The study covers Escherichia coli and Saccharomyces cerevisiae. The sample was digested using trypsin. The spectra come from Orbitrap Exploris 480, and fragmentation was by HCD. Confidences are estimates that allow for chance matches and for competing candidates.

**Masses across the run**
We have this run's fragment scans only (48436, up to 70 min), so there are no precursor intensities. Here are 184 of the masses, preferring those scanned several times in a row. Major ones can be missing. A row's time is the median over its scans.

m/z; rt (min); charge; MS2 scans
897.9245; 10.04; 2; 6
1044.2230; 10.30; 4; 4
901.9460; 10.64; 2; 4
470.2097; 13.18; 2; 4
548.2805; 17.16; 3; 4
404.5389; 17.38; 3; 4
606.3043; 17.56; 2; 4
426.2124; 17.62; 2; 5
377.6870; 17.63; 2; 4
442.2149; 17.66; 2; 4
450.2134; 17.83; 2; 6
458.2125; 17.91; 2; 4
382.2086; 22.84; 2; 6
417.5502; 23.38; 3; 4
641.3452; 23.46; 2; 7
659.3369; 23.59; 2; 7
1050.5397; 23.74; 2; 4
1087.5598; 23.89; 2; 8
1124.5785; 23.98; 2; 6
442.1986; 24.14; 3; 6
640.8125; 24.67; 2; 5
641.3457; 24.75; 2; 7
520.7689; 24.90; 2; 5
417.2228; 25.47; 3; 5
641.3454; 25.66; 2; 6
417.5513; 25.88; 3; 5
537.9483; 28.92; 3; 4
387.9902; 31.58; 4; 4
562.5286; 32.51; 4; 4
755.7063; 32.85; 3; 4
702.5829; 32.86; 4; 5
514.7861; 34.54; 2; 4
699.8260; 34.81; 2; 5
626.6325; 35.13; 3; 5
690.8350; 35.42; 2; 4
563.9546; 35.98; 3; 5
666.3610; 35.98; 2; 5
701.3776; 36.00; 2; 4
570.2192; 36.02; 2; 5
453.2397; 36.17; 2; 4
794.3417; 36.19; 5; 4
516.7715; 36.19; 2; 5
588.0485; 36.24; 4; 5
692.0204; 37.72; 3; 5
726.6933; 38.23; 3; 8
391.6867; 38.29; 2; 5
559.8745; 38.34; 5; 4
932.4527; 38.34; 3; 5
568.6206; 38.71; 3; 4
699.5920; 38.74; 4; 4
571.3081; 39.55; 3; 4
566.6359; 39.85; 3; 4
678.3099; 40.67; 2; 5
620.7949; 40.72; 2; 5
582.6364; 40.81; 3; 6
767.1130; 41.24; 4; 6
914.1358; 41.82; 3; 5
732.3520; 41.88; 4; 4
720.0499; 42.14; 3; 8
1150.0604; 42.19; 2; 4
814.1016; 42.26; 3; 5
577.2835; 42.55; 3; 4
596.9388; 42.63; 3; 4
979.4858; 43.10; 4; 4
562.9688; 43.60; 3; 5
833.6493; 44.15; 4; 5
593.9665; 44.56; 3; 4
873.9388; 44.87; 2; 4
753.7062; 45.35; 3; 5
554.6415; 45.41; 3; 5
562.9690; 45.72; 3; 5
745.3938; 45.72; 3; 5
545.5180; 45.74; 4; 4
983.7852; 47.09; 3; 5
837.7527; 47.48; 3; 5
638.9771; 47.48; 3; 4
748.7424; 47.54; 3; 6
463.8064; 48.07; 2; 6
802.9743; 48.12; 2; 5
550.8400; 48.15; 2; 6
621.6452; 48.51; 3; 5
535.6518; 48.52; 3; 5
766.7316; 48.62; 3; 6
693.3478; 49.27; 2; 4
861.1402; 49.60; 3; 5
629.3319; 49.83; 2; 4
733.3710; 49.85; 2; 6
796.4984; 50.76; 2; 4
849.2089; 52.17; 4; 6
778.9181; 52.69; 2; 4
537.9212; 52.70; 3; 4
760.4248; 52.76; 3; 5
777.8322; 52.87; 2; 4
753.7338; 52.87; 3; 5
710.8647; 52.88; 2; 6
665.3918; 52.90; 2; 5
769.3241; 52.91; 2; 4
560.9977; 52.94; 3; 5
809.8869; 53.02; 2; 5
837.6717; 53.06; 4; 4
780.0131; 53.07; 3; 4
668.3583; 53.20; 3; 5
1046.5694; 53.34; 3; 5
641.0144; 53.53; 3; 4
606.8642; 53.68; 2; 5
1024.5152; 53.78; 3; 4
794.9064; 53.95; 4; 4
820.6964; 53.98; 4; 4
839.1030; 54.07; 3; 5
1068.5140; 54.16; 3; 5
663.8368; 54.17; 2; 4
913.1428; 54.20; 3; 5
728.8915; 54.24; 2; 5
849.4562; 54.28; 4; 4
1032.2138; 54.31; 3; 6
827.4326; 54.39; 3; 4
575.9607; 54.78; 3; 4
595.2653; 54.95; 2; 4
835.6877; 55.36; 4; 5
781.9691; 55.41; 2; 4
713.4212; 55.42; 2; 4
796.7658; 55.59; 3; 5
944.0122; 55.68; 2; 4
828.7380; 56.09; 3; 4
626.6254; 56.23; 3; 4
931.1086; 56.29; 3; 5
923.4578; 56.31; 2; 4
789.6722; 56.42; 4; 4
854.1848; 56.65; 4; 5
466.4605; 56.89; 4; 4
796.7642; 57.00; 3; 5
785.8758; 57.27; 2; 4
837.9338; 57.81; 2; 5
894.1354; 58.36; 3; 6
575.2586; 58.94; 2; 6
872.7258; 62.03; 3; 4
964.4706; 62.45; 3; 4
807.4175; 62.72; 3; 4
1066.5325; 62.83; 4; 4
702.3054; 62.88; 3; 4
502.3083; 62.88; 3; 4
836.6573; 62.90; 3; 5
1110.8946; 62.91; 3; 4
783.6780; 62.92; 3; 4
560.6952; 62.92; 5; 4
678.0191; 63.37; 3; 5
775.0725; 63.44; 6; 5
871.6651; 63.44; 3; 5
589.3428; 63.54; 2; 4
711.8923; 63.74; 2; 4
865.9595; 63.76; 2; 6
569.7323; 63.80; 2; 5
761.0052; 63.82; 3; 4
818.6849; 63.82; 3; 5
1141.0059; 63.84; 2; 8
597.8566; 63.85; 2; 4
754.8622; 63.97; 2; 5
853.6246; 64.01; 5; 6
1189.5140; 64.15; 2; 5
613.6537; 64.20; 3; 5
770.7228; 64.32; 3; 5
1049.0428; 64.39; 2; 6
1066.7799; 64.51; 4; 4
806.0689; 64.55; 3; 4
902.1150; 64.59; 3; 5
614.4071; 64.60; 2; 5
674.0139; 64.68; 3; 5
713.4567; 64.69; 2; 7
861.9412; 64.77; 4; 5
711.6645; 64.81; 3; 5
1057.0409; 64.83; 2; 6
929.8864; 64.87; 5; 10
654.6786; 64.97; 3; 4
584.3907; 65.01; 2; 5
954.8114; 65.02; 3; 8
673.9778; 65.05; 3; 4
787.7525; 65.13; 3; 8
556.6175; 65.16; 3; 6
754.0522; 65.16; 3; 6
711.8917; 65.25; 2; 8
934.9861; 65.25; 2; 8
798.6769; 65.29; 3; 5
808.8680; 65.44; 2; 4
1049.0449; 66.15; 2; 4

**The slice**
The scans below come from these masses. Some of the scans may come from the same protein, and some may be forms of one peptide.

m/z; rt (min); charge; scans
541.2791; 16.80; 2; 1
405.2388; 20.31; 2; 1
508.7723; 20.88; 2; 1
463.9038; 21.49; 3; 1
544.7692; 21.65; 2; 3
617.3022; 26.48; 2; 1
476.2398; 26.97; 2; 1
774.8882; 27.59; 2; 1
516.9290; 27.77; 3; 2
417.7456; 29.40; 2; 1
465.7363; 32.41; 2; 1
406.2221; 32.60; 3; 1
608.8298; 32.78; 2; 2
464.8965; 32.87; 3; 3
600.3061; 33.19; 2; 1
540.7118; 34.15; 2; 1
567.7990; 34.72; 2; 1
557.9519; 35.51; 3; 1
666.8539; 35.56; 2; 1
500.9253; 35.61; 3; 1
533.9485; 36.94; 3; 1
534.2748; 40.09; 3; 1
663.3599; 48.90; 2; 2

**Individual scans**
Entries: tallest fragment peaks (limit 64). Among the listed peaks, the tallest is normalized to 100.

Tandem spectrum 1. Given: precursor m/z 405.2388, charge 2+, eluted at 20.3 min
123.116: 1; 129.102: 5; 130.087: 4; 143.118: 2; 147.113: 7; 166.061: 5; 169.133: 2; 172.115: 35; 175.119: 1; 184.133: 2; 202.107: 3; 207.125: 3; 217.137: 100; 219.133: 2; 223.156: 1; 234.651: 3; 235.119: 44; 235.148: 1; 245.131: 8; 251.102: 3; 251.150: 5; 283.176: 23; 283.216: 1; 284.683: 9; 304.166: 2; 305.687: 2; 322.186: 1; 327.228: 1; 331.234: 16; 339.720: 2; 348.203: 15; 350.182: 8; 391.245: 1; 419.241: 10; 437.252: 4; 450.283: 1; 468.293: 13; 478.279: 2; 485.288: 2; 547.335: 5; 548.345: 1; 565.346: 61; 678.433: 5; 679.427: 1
Sequence: MLPHLAK
Confidence in the match: very high
Alternative assignments: none in contention
Protein: Phosphoenolpyruvate-dependent phosphotransferase system (ptsP, P37177)
Interpreted peaks: a2+ = 217.14, y5+ = 565.35, int. PH = 235.12, y5++ = 283.18, y3+ = 331.23, int. LPH = 348.20, y4+ = 468.29, int. PHLA = 419.24, b2+ = 245.13, y1+ = 147.11, int. HL = 251.15, y1-H2O+ = 129.10, y6+ = 678.43, y1-NH3+ = 130.09, int. PH-CO = 207.13, y4++ = 234.65, y6++ = 339.72, int. HLA = 322.19, int. HL-CO = 223.16, y4-H2O+ = 450.28

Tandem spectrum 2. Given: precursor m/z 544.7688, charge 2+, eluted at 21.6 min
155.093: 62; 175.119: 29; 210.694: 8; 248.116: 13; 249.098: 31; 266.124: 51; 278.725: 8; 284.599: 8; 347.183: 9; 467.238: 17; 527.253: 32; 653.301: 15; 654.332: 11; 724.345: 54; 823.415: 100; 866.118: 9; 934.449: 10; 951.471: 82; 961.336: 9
Sequence: HQVAAFMER
Confidence in the match: very high
Alternative assignments: none in contention
Protein: Phosphoenolpyruvate-dependent phosphotransferase system (ptsP, P37177)
Interpreted peaks: y7+ = 823.42, y8+ = 951.47, y6+ = 724.35, b2+ = 266.12, b2-NH3+ = 249.10, y1+ = 175.12, y8-H2O++ = 467.24, y5+ = 653.30, b2-H2O+ = 248.12, b6+ = 654.33, y8-NH3+ = 934.45, b3-H2O+ = 347.18

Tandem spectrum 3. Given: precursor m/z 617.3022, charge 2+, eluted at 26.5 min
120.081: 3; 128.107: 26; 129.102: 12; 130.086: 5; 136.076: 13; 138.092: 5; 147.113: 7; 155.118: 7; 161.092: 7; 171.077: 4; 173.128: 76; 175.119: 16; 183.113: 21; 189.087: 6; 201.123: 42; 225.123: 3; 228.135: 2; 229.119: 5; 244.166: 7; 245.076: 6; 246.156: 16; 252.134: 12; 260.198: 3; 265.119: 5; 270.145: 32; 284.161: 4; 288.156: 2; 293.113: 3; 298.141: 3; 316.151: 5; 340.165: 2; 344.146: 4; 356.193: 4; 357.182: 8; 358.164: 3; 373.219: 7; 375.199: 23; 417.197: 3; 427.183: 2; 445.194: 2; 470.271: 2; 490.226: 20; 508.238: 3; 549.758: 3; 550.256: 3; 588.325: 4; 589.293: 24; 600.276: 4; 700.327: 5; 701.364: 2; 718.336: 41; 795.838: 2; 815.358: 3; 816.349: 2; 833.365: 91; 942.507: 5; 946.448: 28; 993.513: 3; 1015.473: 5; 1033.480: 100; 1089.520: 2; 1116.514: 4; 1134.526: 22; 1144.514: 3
Sequence: VTSLDEVDEAR
Confidence in the match: very high
Alternative assignments: none in contention
Protein: Phosphoenolpyruvate-dependent phosphotransferase system (ptsP, P37177)
Interpreted peaks: y9+ = 1033.48, y7+ = 833.37, a2+ = 173.13, b2+ = 201.12, y6+ = 718.34, b3-H2O+ = 270.15, y8+ = 946.45, y5+ = 589.29, y3+ = 375.20, y10+ = 1134.53, b2-H2O+ = 183.11, y4+ = 490.23, y1+ = 175.12, y2+ = 246.16, int. TS-CO = 161.09, int. DE = 245.08, int. TS = 189.09, y6-H2O+ = 700.33, int. LD = 229.12, int. SLD = 316.15, y9-H2O+ = 1015.47, int. TS-H2O = 171.08, int. DEV = 344.15, y10-H2O+ = 1116.51, int. TSLD = 417.20, y9-H2O++ = 508.24, int. SLD-H2O = 298.14, y7-H2O+ = 815.36, int. SLDE = 445.19, b3+ = 288.16

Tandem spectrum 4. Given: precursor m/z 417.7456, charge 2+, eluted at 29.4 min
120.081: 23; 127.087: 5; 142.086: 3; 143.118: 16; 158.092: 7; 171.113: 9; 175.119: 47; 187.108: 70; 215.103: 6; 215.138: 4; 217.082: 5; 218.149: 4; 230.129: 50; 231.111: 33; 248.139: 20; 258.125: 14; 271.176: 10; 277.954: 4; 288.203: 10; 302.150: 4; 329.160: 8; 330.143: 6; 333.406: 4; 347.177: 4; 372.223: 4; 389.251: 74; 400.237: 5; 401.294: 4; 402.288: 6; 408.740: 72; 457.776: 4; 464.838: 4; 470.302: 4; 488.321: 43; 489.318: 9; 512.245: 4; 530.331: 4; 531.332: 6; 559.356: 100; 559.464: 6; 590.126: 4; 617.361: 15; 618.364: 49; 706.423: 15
Sequence: QFAVTLR
Confidence in the match: very high
Alternative assignments: none in contention
Protein: Large-conductance mechanosensitive channel (mscL, P0A743)
Interpreted peaks: y5+ = 559.36, y3+ = 389.25, precursor-H2O++ = 408.74, y1+ = 175.12, y4+ = 488.32, imm(F) = 120.08, a2+ = 248.14, int. AV-CO = 143.12, y6+ = 706.42, b2-H2O+ = 258.13, y2-NH3+ = 271.18, y2+ = 288.20, int. AV = 171.11, b3-H2O+ = 329.16, y1-NH3+ = 158.09, b3-NH3+ = 330.14, int. TL = 215.14, y3-NH3+ = 372.22

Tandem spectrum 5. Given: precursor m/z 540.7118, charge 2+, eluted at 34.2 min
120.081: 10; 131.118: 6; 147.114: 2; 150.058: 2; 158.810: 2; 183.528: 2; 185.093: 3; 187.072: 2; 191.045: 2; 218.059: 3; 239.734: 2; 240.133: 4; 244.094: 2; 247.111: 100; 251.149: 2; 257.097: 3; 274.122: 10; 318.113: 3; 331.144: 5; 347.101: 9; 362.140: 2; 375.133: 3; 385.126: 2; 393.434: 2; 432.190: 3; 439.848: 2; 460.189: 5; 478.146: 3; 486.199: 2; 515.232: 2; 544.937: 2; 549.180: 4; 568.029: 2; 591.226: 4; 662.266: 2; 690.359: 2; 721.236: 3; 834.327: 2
Sequence: LC(cam)GEMAGDPM
Confidence in the match: very high
Alternative assignments: none in contention
Protein: Phosphoenolpyruvate-dependent phosphotransferase system (ptsP, P37177)
Interpreted peaks: y2+ = 247.11, b2+ = 274.12, int. C(cam)GE = 347.10, b4+ = 460.19, b3+ = 331.14, b5+ = 591.23, int. C(cam)GEM = 478.15, int. MAGD = 375.13, a4+ = 432.19, int. C(cam)G = 218.06, int. GEM = 318.11, b6+ = 662.27, y1+ = 150.06, b8+ = 834.33, y3+ = 362.14, int. AGD = 244.09, int. GE = 187.07

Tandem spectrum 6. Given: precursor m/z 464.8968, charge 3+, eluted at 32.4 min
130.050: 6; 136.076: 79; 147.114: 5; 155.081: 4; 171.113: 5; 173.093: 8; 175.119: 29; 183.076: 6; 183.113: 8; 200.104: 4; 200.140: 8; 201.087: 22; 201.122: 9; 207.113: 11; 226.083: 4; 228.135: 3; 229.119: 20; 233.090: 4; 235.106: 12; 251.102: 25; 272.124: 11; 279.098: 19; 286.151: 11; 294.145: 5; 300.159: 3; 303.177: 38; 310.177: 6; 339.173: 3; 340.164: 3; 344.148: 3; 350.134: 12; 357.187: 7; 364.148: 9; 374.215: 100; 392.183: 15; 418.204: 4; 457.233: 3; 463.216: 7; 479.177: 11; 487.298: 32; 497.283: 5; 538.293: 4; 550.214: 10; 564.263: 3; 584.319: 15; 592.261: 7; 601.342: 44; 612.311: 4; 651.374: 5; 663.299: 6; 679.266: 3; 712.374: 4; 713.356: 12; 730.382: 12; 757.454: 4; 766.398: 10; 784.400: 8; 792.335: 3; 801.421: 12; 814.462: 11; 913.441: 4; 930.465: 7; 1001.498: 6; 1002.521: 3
Sequence: IDYAEAENLAQR
Confidence in the match: very high
Alternative assignments: none in contention
Protein: Phosphoenolpyruvate-dependent phosphotransferase system (ptsP, P37177)
Interpreted peaks: y3+ = 374.22, imm(Y) = 136.08, y5+ = 601.34, y2+ = 303.18, y4+ = 487.30, y1+ = 175.12, int. DY-CO = 251.10, int. AE = 201.09, b2+ = 229.12, int. DY = 279.10, b3+ = 392.18, y5-NH3+ = 584.32, y6-NH3+ = 713.36, y7+ = 801.42, int. DYA = 350.13, int. YA = 235.11, y6+ = 730.38, y2-NH3+ = 286.15, int. YA-CO = 207.11, int. DYAE = 479.18, int. AEA = 272.12, a2+ = 201.12, int. YAE = 364.15, int. NL-CO = 200.14, y7-NH3+ = 784.40, int. AE-CO = 173.09, y8+ = 930.47, b5+ = 592.26, y3-NH3+ = 357.19, b4+ = 463.22, b6+ = 663.30, y9+ = 1001.50, int. AE-H2O = 183.08, int. AQ = 200.10, y8-NH3+ = 913.44, y6-H2O+ = 712.37, a5+ = 564.26, int. NL = 228.14, b7+ = 792.34

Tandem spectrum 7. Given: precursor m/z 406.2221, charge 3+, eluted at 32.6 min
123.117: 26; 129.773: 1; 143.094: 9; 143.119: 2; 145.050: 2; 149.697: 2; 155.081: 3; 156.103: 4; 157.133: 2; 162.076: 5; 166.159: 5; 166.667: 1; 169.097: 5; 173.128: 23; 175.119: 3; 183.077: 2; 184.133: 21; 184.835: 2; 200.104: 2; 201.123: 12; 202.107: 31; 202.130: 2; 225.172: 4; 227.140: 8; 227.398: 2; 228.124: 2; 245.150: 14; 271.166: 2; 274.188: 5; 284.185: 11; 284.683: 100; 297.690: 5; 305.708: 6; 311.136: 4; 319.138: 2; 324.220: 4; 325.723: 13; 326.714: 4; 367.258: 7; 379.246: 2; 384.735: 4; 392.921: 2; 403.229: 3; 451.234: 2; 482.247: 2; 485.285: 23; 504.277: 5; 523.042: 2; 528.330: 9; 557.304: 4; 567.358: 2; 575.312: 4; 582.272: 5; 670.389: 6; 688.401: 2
Sequence: SLEAQLATEVR
Confidence in the match: very high
Alternative assignments: none in contention
Protein: Phosphoenolpyruvate-dependent phosphotransferase system (ptsP, P37177)
Interpreted peaks: a2+ = 173.13, b2+ = 201.12, y6-H2O+ = 670.39, y2+ = 274.19, y4+ = 504.28, y5+ = 575.31, y5-H2O+ = 557.30, y3+ = 403.23, y1+ = 175.12, y6+ = 688.40

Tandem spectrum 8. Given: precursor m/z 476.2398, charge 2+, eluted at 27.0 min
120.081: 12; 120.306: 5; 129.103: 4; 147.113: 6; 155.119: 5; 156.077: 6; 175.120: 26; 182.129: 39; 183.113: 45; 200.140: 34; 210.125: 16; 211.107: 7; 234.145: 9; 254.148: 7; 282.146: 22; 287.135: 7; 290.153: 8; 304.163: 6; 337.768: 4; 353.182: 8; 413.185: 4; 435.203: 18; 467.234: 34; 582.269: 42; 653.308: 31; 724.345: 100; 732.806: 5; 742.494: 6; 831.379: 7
Against scan 2, this peptide measures about 137.06 Da lighter. Shared peaks include that scan's y1+, y5+ and y6+.
Sequence: QVAAFMER
Confidence in the match: very high
Alternative assignments: none in contention
Protein: Phosphoenolpyruvate-dependent phosphotransferase system (ptsP, P37177)
Interpreted peaks: y6+ = 724.35, y4+ = 582.27, a2+ = 200.14, precursor-H2O++ = 467.23, y5+ = 653.31, y1+ = 175.12, b3-NH3+ = 282.15, y3+ = 435.20, b2-H2O+ = 210.13, imm(F) = 120.08, b4-NH3+ = 353.18, int. AAF = 290.15, b2-NH3+ = 211.11, y2-NH3+ = 287.14, y2+ = 304.16

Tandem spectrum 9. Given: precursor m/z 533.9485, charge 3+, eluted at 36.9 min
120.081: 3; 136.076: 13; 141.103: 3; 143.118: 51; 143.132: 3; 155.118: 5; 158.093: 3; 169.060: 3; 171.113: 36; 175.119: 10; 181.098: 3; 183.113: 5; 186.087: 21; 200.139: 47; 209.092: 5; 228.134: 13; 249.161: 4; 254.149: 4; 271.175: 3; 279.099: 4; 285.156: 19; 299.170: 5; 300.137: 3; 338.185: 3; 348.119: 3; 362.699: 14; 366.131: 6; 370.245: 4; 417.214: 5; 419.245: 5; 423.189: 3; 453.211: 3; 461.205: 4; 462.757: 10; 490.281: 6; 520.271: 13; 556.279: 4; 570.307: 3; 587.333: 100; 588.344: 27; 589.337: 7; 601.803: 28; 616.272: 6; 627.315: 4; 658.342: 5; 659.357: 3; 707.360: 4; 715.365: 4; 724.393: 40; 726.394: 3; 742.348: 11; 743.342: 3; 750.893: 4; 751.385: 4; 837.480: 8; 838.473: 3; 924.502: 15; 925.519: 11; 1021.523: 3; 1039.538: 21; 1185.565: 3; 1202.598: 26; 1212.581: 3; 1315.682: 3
Sequence: VANIYDSLHPAMLR
Confidence in the match: very high
Alternative assignments: none in contention
Protein: Phosphoenolpyruvate-dependent phosphotransferase system (ptsP, P37177)
Interpreted peaks: y5+ = 587.33, a2+ = 143.12, int. NI-CO = 200.14, y6+ = 724.39, b2+ = 171.11, y10++ = 601.80, y10+ = 1202.60, y9+ = 1039.54, int. AN = 186.09, b3+ = 285.16, y8+ = 924.50, y6++ = 362.70, int. NI = 228.13, imm(Y) = 136.08, y9++ = 520.27, y1+ = 175.12, y8++ = 462.76, y7+ = 837.48, int. YDS = 366.13, y4+ = 490.28, y3+ = 419.25, int. ANI = 299.17, y11++ = 658.34, int. YD = 279.10, y6-NH3+ = 707.36, y13++ = 750.89, y12++ = 715.37, int. DSLH = 453.21, int. SLH = 338.19, y10-NH3+ = 1185.57, y2-NH3+ = 271.18, y1-NH3+ = 158.09, int. YDS-H2O = 348.12, int. PAM = 300.14, y9-H2O+ = 1021.52, y11+ = 1315.68, y5-NH3+ = 570.31

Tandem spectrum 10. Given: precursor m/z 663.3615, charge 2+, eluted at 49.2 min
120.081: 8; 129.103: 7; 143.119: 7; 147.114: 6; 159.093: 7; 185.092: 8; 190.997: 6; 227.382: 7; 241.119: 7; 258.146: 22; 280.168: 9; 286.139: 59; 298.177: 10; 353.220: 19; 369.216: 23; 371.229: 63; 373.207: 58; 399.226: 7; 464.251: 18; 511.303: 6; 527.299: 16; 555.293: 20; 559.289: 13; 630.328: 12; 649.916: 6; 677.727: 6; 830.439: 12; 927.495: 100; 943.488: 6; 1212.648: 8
Sequence: LN(deam)GIPSIAWPEK
Confidence in the match: very high
Alternative assignments: none in contention
Protein: Blue light- and temperature-regulated antirepressor BluF (bluF, P75990)
Interpreted peaks: y8+ = 927.50, a4+ = 371.23, b3+ = 286.14, y3+ = 373.21, int. PSIA = 369.22, a3+ = 258.15, int. PSIAW = 555.29, y8++ = 464.25, y4+ = 559.29, y5+ = 630.33, y7+ = 830.44, int. IPS = 298.18, int. IPS-H2O = 280.17, y11+ = 1212.65, int. PS = 185.09, y1-H2O+ = 129.10, imm(W) = 159.09, b4+ = 399.23, y1+ = 147.11

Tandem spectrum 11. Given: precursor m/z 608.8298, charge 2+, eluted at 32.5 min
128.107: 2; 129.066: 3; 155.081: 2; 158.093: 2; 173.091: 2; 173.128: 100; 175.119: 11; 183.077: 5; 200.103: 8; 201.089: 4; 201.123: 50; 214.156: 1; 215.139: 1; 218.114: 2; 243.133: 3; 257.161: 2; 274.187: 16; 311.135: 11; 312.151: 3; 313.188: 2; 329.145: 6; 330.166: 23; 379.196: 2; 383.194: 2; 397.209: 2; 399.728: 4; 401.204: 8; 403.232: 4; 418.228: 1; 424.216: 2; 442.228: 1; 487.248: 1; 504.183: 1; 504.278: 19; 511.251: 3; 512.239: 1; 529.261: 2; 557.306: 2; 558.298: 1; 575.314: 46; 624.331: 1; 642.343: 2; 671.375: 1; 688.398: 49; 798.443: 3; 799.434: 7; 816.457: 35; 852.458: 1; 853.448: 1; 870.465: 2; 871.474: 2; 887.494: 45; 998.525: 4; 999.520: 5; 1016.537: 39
The same neutral mass as scan 7, at another charge and at about the same time. Shared peaks include scan 7's b2+, y1+, y2+, y3+, y4+, y5+ and y6+.
Sequence: SLEAQLATEVR
Confidence in the match: very high
Alternative assignments: none in contention
Protein: Phosphoenolpyruvate-dependent phosphotransferase system (ptsP, P37177)
Interpreted peaks: a2+ = 173.13, b2+ = 201.12, y6+ = 688.40, y5+ = 575.31, y8+ = 887.49, y9+ = 1016.54, y7+ = 816.46, b3+ = 330.17, y4+ = 504.28, y2+ = 274.19, int. EAQ-H2O = 311.14, y1+ = 175.12, b4+ = 401.20, int. AQ = 200.10, y7-NH3+ = 799.43, int. EAQ = 329.15, y9-H2O+ M+1 = 999.52, y9-H2O+ = 998.53, y7-H2O++ = 399.73, y3+ = 403.23, int. LE = 243.13, y7-H2O+ = 798.44, b5-H2O+ = 511.25, b4-H2O+ = 383.19, int. AT = 173.09, y5-H2O+ = 557.31, int. AT-H2O = 155.08, y2-NH3+ = 257.16, y8-NH3+ M+1 = 871.47, y1-NH3+ = 158.09, b5+ = 529.26, y8-NH3+ = 870.47, b6+ = 642.34, int. AQL = 313.19, int. LEAQ = 442.23, b5-NH3+ = 512.24, int. LE-CO = 215.14, y4-NH3+ = 487.25, y6-NH3+ = 671.38, b6-H2O+ = 624.33

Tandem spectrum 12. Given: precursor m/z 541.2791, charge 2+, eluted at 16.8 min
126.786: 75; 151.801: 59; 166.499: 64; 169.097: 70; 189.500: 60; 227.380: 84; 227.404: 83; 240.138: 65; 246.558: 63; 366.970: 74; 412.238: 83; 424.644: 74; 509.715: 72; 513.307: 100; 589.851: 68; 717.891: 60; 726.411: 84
Sequence: EEPAAAPAPTK
Confidence in the match: high
Alternative assignments: none in contention
Protein: Large-conductance mechanosensitive channel (mscL, P0A743)
Interpreted peaks: y5+ = 513.31, y8+ = 726.41, y9++ = 412.24

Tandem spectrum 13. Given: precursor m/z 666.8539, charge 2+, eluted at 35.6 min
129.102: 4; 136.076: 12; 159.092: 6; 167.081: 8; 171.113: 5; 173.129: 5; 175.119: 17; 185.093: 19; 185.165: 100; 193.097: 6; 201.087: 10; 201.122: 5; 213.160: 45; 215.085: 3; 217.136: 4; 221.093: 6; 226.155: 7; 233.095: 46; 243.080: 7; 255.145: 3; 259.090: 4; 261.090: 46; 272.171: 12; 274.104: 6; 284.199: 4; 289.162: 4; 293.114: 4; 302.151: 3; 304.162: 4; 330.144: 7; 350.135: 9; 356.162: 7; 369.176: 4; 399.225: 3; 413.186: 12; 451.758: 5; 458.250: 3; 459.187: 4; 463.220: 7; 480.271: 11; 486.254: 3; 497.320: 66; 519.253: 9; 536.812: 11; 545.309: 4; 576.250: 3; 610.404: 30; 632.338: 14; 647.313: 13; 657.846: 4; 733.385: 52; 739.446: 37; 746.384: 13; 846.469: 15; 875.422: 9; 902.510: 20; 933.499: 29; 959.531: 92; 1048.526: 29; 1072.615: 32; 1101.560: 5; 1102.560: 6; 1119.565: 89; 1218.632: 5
Sequence: EMIGYEIPKPR
Confidence in the match: very high
Alternative assignments: none in contention
Protein: Phosphoenolpyruvate-dependent phosphotransferase system (ptsP, P37177)
Interpreted peaks: y8+ = 959.53, y4+ = 497.32, a2+ = 233.10, b2+ = 261.09, y6+ = 739.45, y9+ = 1072.62, y5+ = 610.40, y7+ = 902.51, y1+ = 175.12, b4-H2O+ = 413.19, y2+ = 272.17, imm(Y) = 136.08, y8++ = 480.27, y9++ = 536.81, int. GYE = 350.14, b2-H2O+ = 243.08, int. IGYE = 463.22, int. PK = 226.16, b3-H2O+ = 356.16, int. GY-CO = 193.10, int. GY = 221.09, y7++ = 451.76, int. IG = 171.11, precursor-H2O++ = 657.85, int. YE = 293.11, y2-NH3+ = 255.15, b5-H2O+ = 576.25, int. MIG = 302.15

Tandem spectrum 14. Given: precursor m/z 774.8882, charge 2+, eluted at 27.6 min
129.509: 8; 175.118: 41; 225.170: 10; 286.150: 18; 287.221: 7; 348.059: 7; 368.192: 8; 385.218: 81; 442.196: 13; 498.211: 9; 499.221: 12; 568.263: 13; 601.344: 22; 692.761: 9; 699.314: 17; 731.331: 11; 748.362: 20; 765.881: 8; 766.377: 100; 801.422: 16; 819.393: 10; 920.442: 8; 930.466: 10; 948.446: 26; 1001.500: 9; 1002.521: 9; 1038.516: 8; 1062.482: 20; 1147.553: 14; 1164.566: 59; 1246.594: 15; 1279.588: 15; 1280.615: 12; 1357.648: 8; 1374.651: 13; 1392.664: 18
Relative to scan 6, this peptide measures about 156.09 Da heavier. Shared peaks include scan 6's y1+, y5+, y7+, y8+ and y9+. Moved by the same mass: scan 6's b2+ to 385.22 (b3+ here), b5+ to 748.36 (b6+ here), b6+ to 819.39 (b7+ here), b7+ to 948.45 (b8+ here).
Sequence: RIDYAEAENLAQR
Confidence in the match: very high
Alternative assignments: none in contention
Protein: Phosphoenolpyruvate-dependent phosphotransferase system (ptsP, P37177)
Interpreted peaks: precursor-NH3++ = 766.38, b3+ = 385.22, y10+ = 1164.57, y1+ = 175.12, b8+ = 948.45, y5+ = 601.34, b9+ = 1062.48, b6+ = 748.36, y2-NH3+ = 286.15, y12+ = 1392.66, y7+ = 801.42, y11+ = 1279.59, b11+ = 1246.59, y10-NH3+ = 1147.55, b12+ = 1374.65, b6-NH3+ = 731.33, b7+ = 819.39, y8+ = 930.47, y9+ = 1001.50, precursor-H2O++ = 765.88, b3-NH3+ = 368.19, b12-NH3+ = 1357.65, a8+ = 920.44

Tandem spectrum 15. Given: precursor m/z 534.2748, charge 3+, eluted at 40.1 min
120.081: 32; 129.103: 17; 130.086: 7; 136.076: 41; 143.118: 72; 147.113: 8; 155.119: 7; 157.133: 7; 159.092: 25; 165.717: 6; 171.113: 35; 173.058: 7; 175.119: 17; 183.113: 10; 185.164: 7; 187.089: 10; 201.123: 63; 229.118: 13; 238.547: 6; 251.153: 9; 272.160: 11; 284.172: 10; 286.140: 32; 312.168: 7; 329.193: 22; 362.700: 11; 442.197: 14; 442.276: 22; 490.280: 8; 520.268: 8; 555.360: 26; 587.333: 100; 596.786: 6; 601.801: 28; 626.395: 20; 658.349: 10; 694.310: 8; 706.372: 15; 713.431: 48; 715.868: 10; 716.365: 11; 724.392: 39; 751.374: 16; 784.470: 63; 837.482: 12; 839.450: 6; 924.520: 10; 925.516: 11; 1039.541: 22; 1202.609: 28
Against scan 9, the neutral mass is about 0.98 Da heavier. The peaks in common include that scan's y6++, y7+, y8+, y9+, y9++, y10+, y10++ and y11++. Moved by the same mass, divided by the ion's charge: that scan's b3+ to 286.14, y12++ to 715.87, y13++ to 751.37.
Sequence: VAN(deam)IYDSLHPAMLR
Confidence in the match: very high
Alternative assignments: none in contention
Protein: Phosphoenolpyruvate-dependent phosphotransferase system (ptsP, P37177)
Interpreted peaks: y5+ = 587.33, a2+ = 143.12, int. SL = 201.12, imm(Y) = 136.08, y6+ = 724.39, b2+ = 171.11, b3+ = 286.14, y10++ = 601.80, y10+ = 1202.61, y9+ = 1039.54, y1+ = 175.12, y13++ = 751.37, int. N(deam)I = 229.12, y7+ = 837.48, y6++ = 362.70, y8+ M+1 = 925.52, y12++ M+1 = 716.37, y11++ = 658.35, int. SL-H2O = 183.11, y12++ = 715.87, y8+ = 924.52, y9++ = 520.27, y4+ = 490.28

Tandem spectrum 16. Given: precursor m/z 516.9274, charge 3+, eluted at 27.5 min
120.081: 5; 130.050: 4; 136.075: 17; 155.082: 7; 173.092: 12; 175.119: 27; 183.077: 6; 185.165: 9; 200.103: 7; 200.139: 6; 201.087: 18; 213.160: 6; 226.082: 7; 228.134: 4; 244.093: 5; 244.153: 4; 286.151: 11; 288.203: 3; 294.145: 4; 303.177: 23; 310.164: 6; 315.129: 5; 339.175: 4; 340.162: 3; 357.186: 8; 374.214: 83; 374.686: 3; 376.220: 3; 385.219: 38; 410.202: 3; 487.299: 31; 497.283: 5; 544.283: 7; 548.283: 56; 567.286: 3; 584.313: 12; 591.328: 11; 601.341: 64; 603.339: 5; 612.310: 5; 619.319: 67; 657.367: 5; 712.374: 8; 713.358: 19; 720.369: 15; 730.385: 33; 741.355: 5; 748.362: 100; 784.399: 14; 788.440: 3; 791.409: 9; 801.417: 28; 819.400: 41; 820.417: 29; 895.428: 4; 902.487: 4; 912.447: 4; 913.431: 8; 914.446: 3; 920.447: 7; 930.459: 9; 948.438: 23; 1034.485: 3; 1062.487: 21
The same neutral mass as scan 14, at another charge and at about the same time. The peaks in common include that scan's b6+, b7+, b8+, b9+, y1+, y5+, y7+ and y8+.
Sequence: RIDYAEAENLAQR
Confidence in the match: high
Alternative assignments: none in contention
Protein: Phosphoenolpyruvate-dependent phosphotransferase system (ptsP, P37177)
Interpreted peaks: b6+ = 748.36, y3+ = 374.21, b5+ = 619.32, y5+ = 601.34, b4+ = 548.28, b7+ = 819.40, b3+ = 385.22, y6+ = 730.39, y4+ = 487.30, y7+ = 801.42, y1+ = 175.12, y2+ = 303.18, b8+ = 948.44, b9+ = 1062.49, y6-NH3+ = 713.36, int. AE = 201.09, imm(Y) = 136.08, a6+ = 720.37, y7-NH3+ = 784.40, y5-NH3+ = 584.31, int. AE-CO = 173.09, a5+ = 591.33, y2-NH3+ = 286.15, a7+ = 791.41, y8+ = 930.46, y6-H2O+ = 712.37, y3-NH3+ = 357.19, y8-NH3+ = 913.43, int. EN-H2O = 226.08, a8+ = 920.45, int. AQ = 200.10, int. NL-CO = 200.14, b5++ = 310.16, int. AE-H2O = 183.08, int. AEN = 315.13, int. EN = 244.09, int. NL = 228.13, y4++ = 244.15, y8-H2O+ = 912.45, a9+ = 1034.49, b6++ = 374.69, b7++ = 410.20

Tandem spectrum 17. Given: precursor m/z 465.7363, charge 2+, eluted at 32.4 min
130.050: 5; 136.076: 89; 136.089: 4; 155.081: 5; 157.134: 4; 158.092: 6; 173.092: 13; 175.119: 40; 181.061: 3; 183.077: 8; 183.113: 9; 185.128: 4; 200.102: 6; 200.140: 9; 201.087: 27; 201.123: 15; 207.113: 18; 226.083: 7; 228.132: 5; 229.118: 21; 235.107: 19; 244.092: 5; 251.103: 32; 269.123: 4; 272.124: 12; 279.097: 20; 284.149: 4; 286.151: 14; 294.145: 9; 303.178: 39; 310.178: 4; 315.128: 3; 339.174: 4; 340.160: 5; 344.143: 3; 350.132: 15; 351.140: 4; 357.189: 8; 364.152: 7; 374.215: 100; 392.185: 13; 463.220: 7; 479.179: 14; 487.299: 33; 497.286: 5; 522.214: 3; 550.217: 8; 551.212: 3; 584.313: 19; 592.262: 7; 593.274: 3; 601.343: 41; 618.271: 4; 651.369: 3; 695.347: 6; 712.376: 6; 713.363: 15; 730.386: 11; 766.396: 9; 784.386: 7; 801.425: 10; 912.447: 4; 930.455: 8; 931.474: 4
Against scan 6, this peptide measures about 462.21 Da lighter. Recurring here: that scan's y1+, y2+, y3+, y4+, y5+, y6+ and y7+. Moved by the same mass: scan 6's b6+ to 201.09 (b2+ here).
Sequence: EAENLAQR
Confidence in the match: very high
Alternative assignments: none in contention
Protein: Phosphoenolpyruvate-dependent phosphotransferase system (ptsP, P37177)
Interpreted peaks: y3+ = 374.22, y5+ = 601.34, y1+ = 175.12, y2+ = 303.18, y4+ = 487.30, b2+ = 201.09, y5-NH3+ = 584.31, y6-NH3+ = 713.36, y2-NH3+ = 286.15, a2+ = 173.09, y6+ = 730.39, y7+ = 801.43, int. NL-CO = 200.14, b2-H2O+ = 183.08, y3-NH3+ = 357.19, int. EN-H2O = 226.08, y1-NH3+ = 158.09, int. AQ = 200.10, y6-H2O+ = 712.38, int. NL = 228.13, int. EN = 244.09, int. LA = 185.13, int. LA-CO = 157.13, int. AEN = 315.13

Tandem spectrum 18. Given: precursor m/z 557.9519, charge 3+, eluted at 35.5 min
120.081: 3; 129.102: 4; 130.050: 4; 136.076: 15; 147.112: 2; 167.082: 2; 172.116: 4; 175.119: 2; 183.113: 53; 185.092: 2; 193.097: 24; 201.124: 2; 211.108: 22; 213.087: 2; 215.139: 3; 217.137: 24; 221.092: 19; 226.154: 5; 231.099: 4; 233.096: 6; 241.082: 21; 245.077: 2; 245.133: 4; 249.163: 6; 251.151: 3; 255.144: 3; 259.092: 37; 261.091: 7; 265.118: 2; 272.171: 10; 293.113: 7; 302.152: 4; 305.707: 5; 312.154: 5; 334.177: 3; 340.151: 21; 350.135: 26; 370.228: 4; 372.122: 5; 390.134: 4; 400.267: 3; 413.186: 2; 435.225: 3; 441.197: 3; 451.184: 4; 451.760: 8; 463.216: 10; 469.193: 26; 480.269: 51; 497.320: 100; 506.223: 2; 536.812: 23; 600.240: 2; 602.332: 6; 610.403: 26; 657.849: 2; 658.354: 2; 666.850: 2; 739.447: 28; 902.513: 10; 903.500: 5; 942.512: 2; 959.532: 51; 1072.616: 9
Compared with scan 13, this peptide measures about 339.14 Da heavier. Shared peaks include that scan's y5+, y6+, y7+, y7++, y8+, y8++, y9+ and y9++. Moved by the same mass: that scan's b2+ to 600.24 (b5+ here).
Sequence: E(-h2o)VEEMIGYEIPKPR
Confidence in the match: moderate
Alternative assignments: EVEE(-h2o)MIGYEIPKPR, very low; EVE(-h2o)EMIGYEIPKPR, very low
Protein: Phosphoenolpyruvate-dependent phosphotransferase system (ptsP, P37177)
Interpreted peaks (top candidate): y4+ = 497.32, a2+ = 183.11, y8++ = 480.27, y8+ = 959.53, int. EE = 259.09, y6+ = 739.45, y5+ = 610.40, int. GYE = 350.14, b4+ = 469.19, int. MI-CO = 217.14, b2-H2O+ = 193.10, y9++ = 536.81, b2+ = 211.11, int. EE-H2O = 241.08, b3+ = 340.15, int. GY = 221.09, imm(Y) = 136.08, y7+ = 902.51, y2+ = 272.17, int. IGYE = 463.22, y9+ = 1072.62, y7++ = 451.76, int. EM = 261.09, int. YE = 293.11, y4++ = 249.16, y10++ = 602.33, int. EM-CO = 233.10, int. PK = 226.15, y5++ = 305.71, int. EEM-H2O = 372.12, a3+ = 312.15, b4-H2O+ = 451.18, int. MI = 245.13, y6++ = 370.23, int. MIG = 302.15, int. EE-CO = 231.10, int. EEM = 390.13, y3+ = 400.27, y2-NH3+ = 255.14, int. IGY = 334.18, a4+ = 441.20, b5+ = 600.24, y1+ = 175.12, y11-H2O++ M+1 = 658.35, int. YE-CO = 265.12, y8-NH3+ = 942.51, y11-H2O++ = 657.85, y11++ = 666.85

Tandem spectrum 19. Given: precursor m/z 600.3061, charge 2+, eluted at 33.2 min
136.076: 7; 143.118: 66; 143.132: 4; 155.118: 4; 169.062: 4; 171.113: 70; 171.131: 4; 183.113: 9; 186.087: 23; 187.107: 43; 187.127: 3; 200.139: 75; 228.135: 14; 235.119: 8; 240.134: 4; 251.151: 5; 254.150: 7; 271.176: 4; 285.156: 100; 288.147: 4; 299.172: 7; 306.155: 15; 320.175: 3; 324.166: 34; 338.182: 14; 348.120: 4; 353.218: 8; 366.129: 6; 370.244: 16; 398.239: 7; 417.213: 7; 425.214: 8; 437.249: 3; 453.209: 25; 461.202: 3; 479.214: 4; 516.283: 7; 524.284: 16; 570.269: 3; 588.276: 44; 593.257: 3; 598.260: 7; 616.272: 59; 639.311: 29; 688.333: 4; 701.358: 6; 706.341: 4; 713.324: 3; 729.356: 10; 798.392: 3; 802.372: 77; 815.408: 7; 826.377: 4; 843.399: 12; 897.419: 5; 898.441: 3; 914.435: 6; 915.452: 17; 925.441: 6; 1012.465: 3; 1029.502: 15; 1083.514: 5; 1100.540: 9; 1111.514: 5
Relative to scan 9, this peptide measures about 400.23 Da lighter. Recurring here: scan 9's b2+ and b3+. Moved by the same mass: that scan's y5+ to 187.11 (y2+ here), y6+ to 324.17 (y3+ here), y7+ to 437.25 (y4+ here), y8+ to 524.28 (y5+ here), y9+ to 639.31 (y6+ here).
Sequence: VANIYDSLHPA
Confidence in the match: very high
Alternative assignments: none in contention
Protein: Phosphoenolpyruvate-dependent phosphotransferase system (ptsP, P37177)
Interpreted peaks: b3+ = 285.16, y7+ = 802.37, int. NI-CO = 200.14, b2+ = 171.11, a2+ = 143.12, y2+ = 187.11, y3+ = 324.17, y6+ = 639.31, int. DSLH = 453.21, int. AN = 186.09, y8+ = 915.45, y5+ = 524.28, a4+ = 370.24, y9+ = 1029.50, y3-H2O+ = 306.16, int. SLH = 338.18, int. NI = 228.14, y10+ = 1100.54, int. HP = 235.12, imm(Y) = 136.08, b4+ = 398.24, int. ANI = 299.17, int. YDS = 366.13, int. LH = 251.15, y10-NH3+ = 1083.51, int. YDS-H2O = 348.12, int. IYDS = 479.21, y4+ = 437.25, y9-NH3+ = 1012.47

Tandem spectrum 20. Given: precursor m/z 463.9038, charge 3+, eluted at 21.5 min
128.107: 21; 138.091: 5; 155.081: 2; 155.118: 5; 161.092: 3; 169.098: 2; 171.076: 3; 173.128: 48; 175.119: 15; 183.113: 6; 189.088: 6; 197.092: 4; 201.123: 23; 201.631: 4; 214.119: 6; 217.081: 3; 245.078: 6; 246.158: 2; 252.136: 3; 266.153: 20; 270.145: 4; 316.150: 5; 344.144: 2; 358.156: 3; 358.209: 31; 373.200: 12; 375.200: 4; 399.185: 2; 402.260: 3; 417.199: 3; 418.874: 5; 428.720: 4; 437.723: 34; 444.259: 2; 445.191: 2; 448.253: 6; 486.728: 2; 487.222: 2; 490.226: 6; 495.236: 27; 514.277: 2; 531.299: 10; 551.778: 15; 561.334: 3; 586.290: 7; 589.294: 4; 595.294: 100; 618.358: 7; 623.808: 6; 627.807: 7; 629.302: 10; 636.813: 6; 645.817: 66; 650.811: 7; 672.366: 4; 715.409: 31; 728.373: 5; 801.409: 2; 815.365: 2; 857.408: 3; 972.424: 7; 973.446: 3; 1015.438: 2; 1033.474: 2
Against scan 3, the neutral mass is about 156.10 Da heavier. Shared peaks include that scan's b2+ and y1+. Moved by the same mass: scan 3's y2+ to 402.26 (y3+ here), y3+ to 531.30 (y4+ here).
Sequence: VTSLDEVDEARR
Confidence in the match: very high
Alternative assignments: none in contention
Protein: Phosphoenolpyruvate-dependent phosphotransferase system (ptsP, P37177)
Interpreted peaks: y10++ = 595.29, y11++ = 645.82, a2+ = 173.13, y7++ = 437.72, y8++ = 495.24, b2+ = 201.12, y4++ = 266.15, y1+ = 175.12, y9++ = 551.78, y6++ = 373.20, y4+ = 531.30, y5-NH3+ = 629.30, y10-H2O++ = 586.29, b2-H2O+ = 183.11, int. DE = 245.08, y11-H2O++ = 636.81, int. TS = 189.09, y6-NH3+ = 728.37, int. SLD = 316.15, y7-H2O++ = 428.72, y3++ = 201.63, b3-H2O+ = 270.15, y7-NH3+ = 857.41, int. TS-CO = 161.09, y3+ = 402.26, int. TSLD = 417.20, int. TS-H2O = 171.08, int. DE-CO = 217.08, y8-NH3++ = 486.73, y4-NH3+ = 514.28, int. DEV = 344.14, int. SLDE = 445.19

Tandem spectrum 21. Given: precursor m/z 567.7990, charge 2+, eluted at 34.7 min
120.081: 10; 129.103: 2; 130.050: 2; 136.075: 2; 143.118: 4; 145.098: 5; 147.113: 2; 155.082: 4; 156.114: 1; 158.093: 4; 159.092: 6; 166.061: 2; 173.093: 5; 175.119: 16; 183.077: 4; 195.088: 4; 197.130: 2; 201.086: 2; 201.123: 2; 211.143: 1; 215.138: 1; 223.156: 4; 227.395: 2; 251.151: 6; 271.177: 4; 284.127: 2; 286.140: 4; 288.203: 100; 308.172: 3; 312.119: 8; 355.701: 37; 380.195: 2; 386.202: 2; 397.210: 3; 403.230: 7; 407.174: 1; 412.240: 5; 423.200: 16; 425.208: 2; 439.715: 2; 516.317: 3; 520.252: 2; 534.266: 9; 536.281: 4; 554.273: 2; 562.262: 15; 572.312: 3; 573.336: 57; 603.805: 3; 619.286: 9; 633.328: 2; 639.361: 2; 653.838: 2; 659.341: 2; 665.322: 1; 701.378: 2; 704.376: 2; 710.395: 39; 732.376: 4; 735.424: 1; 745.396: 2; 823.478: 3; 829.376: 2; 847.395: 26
Sequence: EAE(-h2o)IHGIDLR
Confidence in the match: moderate
Alternative assignments: E(-h2o)AEIHGIDLR, very low
Protein: Phosphoenolpyruvate-dependent phosphotransferase system (ptsP, P37177)
Interpreted peaks (top candidate): y2+ = 288.20, y5+ = 573.34, y6+ = 710.40, y6++ = 355.70, b8+ = 847.40, y1+ = 175.12, int. HGID = 423.20, b5+ = 562.26, a5+ = 534.27, b6+ = 619.29, b3+ = 312.12, y3+ = 403.23, int. IH = 251.15, y7++ = 412.24, a2+ = 173.09, y2-NH3+ = 271.18, y1-NH3+ = 158.09, int. HG = 195.09, b2-H2O+ = 183.08, int. IH-CO = 223.16, int. GID = 286.14, int. IHG = 308.17, y4+ = 516.32, y7+ = 823.48, a3+ = 284.13, y3-NH3+ = 386.20, b2+ = 201.09

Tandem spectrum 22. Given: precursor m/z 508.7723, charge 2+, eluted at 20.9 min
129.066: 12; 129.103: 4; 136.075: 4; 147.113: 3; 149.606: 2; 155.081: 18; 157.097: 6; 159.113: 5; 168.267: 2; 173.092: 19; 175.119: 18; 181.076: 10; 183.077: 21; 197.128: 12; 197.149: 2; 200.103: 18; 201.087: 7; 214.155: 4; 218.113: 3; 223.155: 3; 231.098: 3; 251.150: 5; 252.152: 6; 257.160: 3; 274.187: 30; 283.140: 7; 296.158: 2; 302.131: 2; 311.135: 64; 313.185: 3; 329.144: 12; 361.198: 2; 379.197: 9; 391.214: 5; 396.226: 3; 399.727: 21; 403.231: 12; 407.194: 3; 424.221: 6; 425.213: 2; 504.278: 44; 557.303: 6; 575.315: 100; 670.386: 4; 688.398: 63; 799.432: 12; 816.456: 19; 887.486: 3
Compared with scan 7, this peptide measures about 200.11 Da lighter. Shared peaks include scan 7's y1+, y2+, y3+, y4+, y5+ and y6+.
Sequence: EAQLATEVR
Confidence in the match: very high
Alternative assignments: none in contention
Protein: Phosphoenolpyruvate-dependent phosphotransferase system (ptsP, P37177)
Interpreted peaks: y5+ = 575.32, b3-H2O+ = 311.14, y6+ = 688.40, y4+ = 504.28, y2+ = 274.19, b2-H2O+ = 183.08, y7-H2O++ = 399.73, a2+ = 173.09, y7+ = 816.46, y1+ = 175.12, int. AQ = 200.10, y7-NH3+ = 799.43, y3+ = 403.23, b3+ = 329.14, b2+ = 201.09, b4-H2O+ = 424.22, y5-H2O+ = 557.30, y6-H2O+ = 670.39, y2-NH3+ = 257.16, int. AQL = 313.19, y8+ = 887.49, int. TE = 231.10

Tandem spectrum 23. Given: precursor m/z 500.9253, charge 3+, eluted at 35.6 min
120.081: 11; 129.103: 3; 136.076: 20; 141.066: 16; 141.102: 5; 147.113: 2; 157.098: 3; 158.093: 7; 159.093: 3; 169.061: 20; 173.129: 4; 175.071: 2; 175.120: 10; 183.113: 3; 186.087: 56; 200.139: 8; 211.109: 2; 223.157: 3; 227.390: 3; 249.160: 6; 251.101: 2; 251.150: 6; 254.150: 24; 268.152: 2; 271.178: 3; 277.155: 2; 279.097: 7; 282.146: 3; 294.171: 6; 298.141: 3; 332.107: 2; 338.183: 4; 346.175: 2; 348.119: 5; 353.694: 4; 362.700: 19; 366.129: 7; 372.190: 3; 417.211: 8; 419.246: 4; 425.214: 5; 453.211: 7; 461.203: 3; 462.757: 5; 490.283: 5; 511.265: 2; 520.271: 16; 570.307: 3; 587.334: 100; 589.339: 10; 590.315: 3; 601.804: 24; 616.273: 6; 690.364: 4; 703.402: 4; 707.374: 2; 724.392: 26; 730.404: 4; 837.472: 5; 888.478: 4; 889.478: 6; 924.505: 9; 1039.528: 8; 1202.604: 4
Against scan 9, this peptide measures about 99.07 Da lighter. Recurring here: that scan's y6++, y7+, y8+, y8++, y9+, y9++, y10+ and y10++. Moved by the same mass: that scan's b3+ to 186.09 (b2+ here).
Sequence: ANIYDSLHPAMLR
Confidence in the match: very high
Alternative assignments: none in contention
Protein: Phosphoenolpyruvate-dependent phosphotransferase system (ptsP, P37177)
Interpreted peaks: y5+ = 587.33, b2+ = 186.09, y6+ = 724.39, y10++ = 601.80, imm(Y) = 136.08, b2-NH3+ = 169.06, y6++ = 362.70, y9++ = 520.27, y1+ = 175.12, y8+ = 924.51, y9+ = 1039.53, int. YDS = 366.13, a2+ = 158.09, int. DSLH = 453.21, int. YD = 279.10, y5++ = 294.17, int. IY-CO = 249.16, int. LH = 251.15, y8++ = 462.76, y7+ = 837.47, y4+ = 490.28, int. YDS-H2O = 348.12, y10+ = 1202.60, int. SLH = 338.18, y3+ = 419.25, int. LH-CO = 223.16, a3+ = 271.18, b3-NH3+ = 282.15, y5-NH3+ = 570.31, y6-NH3+ = 707.37, y9-H2O++ = 511.27, int. YD-CO = 251.10, int. IY = 277.16

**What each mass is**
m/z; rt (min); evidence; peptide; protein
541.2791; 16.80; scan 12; EEPAAAPAPTK; mscL
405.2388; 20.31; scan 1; MLPHLAK; ptsP
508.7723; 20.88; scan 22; EAQLATEVR; ptsP
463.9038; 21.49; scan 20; VTSLDEVDEARR; ptsP
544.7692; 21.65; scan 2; HQVAAFMER; ptsP
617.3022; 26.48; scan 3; VTSLDEVDEAR; ptsP
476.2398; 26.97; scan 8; QVAAFMER; ptsP
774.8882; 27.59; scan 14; RIDYAEAENLAQR; ptsP
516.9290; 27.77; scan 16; RIDYAEAENLAQR; ptsP
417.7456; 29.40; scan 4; QFAVTLR; mscL
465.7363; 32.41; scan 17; EAENLAQR; ptsP
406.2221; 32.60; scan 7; SLEAQLATEVR; ptsP
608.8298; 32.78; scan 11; SLEAQLATEVR; ptsP
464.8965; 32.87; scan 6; IDYAEAENLAQR; ptsP
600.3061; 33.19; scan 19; VANIYDSLHPA; ptsP
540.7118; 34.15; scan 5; LC(cam)GEMAGDPM; ptsP
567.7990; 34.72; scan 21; EAE(-h2o)IHGIDLR (site uncertain); ptsP
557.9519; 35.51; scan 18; E(-h2o)VEEMIGYEIPKPR (site uncertain); ptsP
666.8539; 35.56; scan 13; EMIGYEIPKPR; ptsP
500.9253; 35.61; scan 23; ANIYDSLHPAMLR; ptsP
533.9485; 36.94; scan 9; VANIYDSLHPAMLR; ptsP
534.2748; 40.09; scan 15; VAN(deam)IYDSLHPAMLR; ptsP
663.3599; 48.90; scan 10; LN(deam)GIPSIAWPEK; bluF

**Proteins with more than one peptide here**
- Scans 1, 2, 3, 5, 6, 7, 8, 9, 11, 13, 14, 15, 16, 17, 18, 19, 20, 21, 22 and 23: 17 peptides of Phosphoenolpyruvate-dependent phosphotransferase system (ptsP, P37177). These scans cover residues 559-570, 578-591, 604-610, 636-649, 657-676 and 705-737 of its 748 residues.
- Scans 4 and 12: 2 peptides of Large-conductance mechanosensitive channel (mscL, P0A743). These scans cover residues 56-62 and 107-117 of its 136 residues.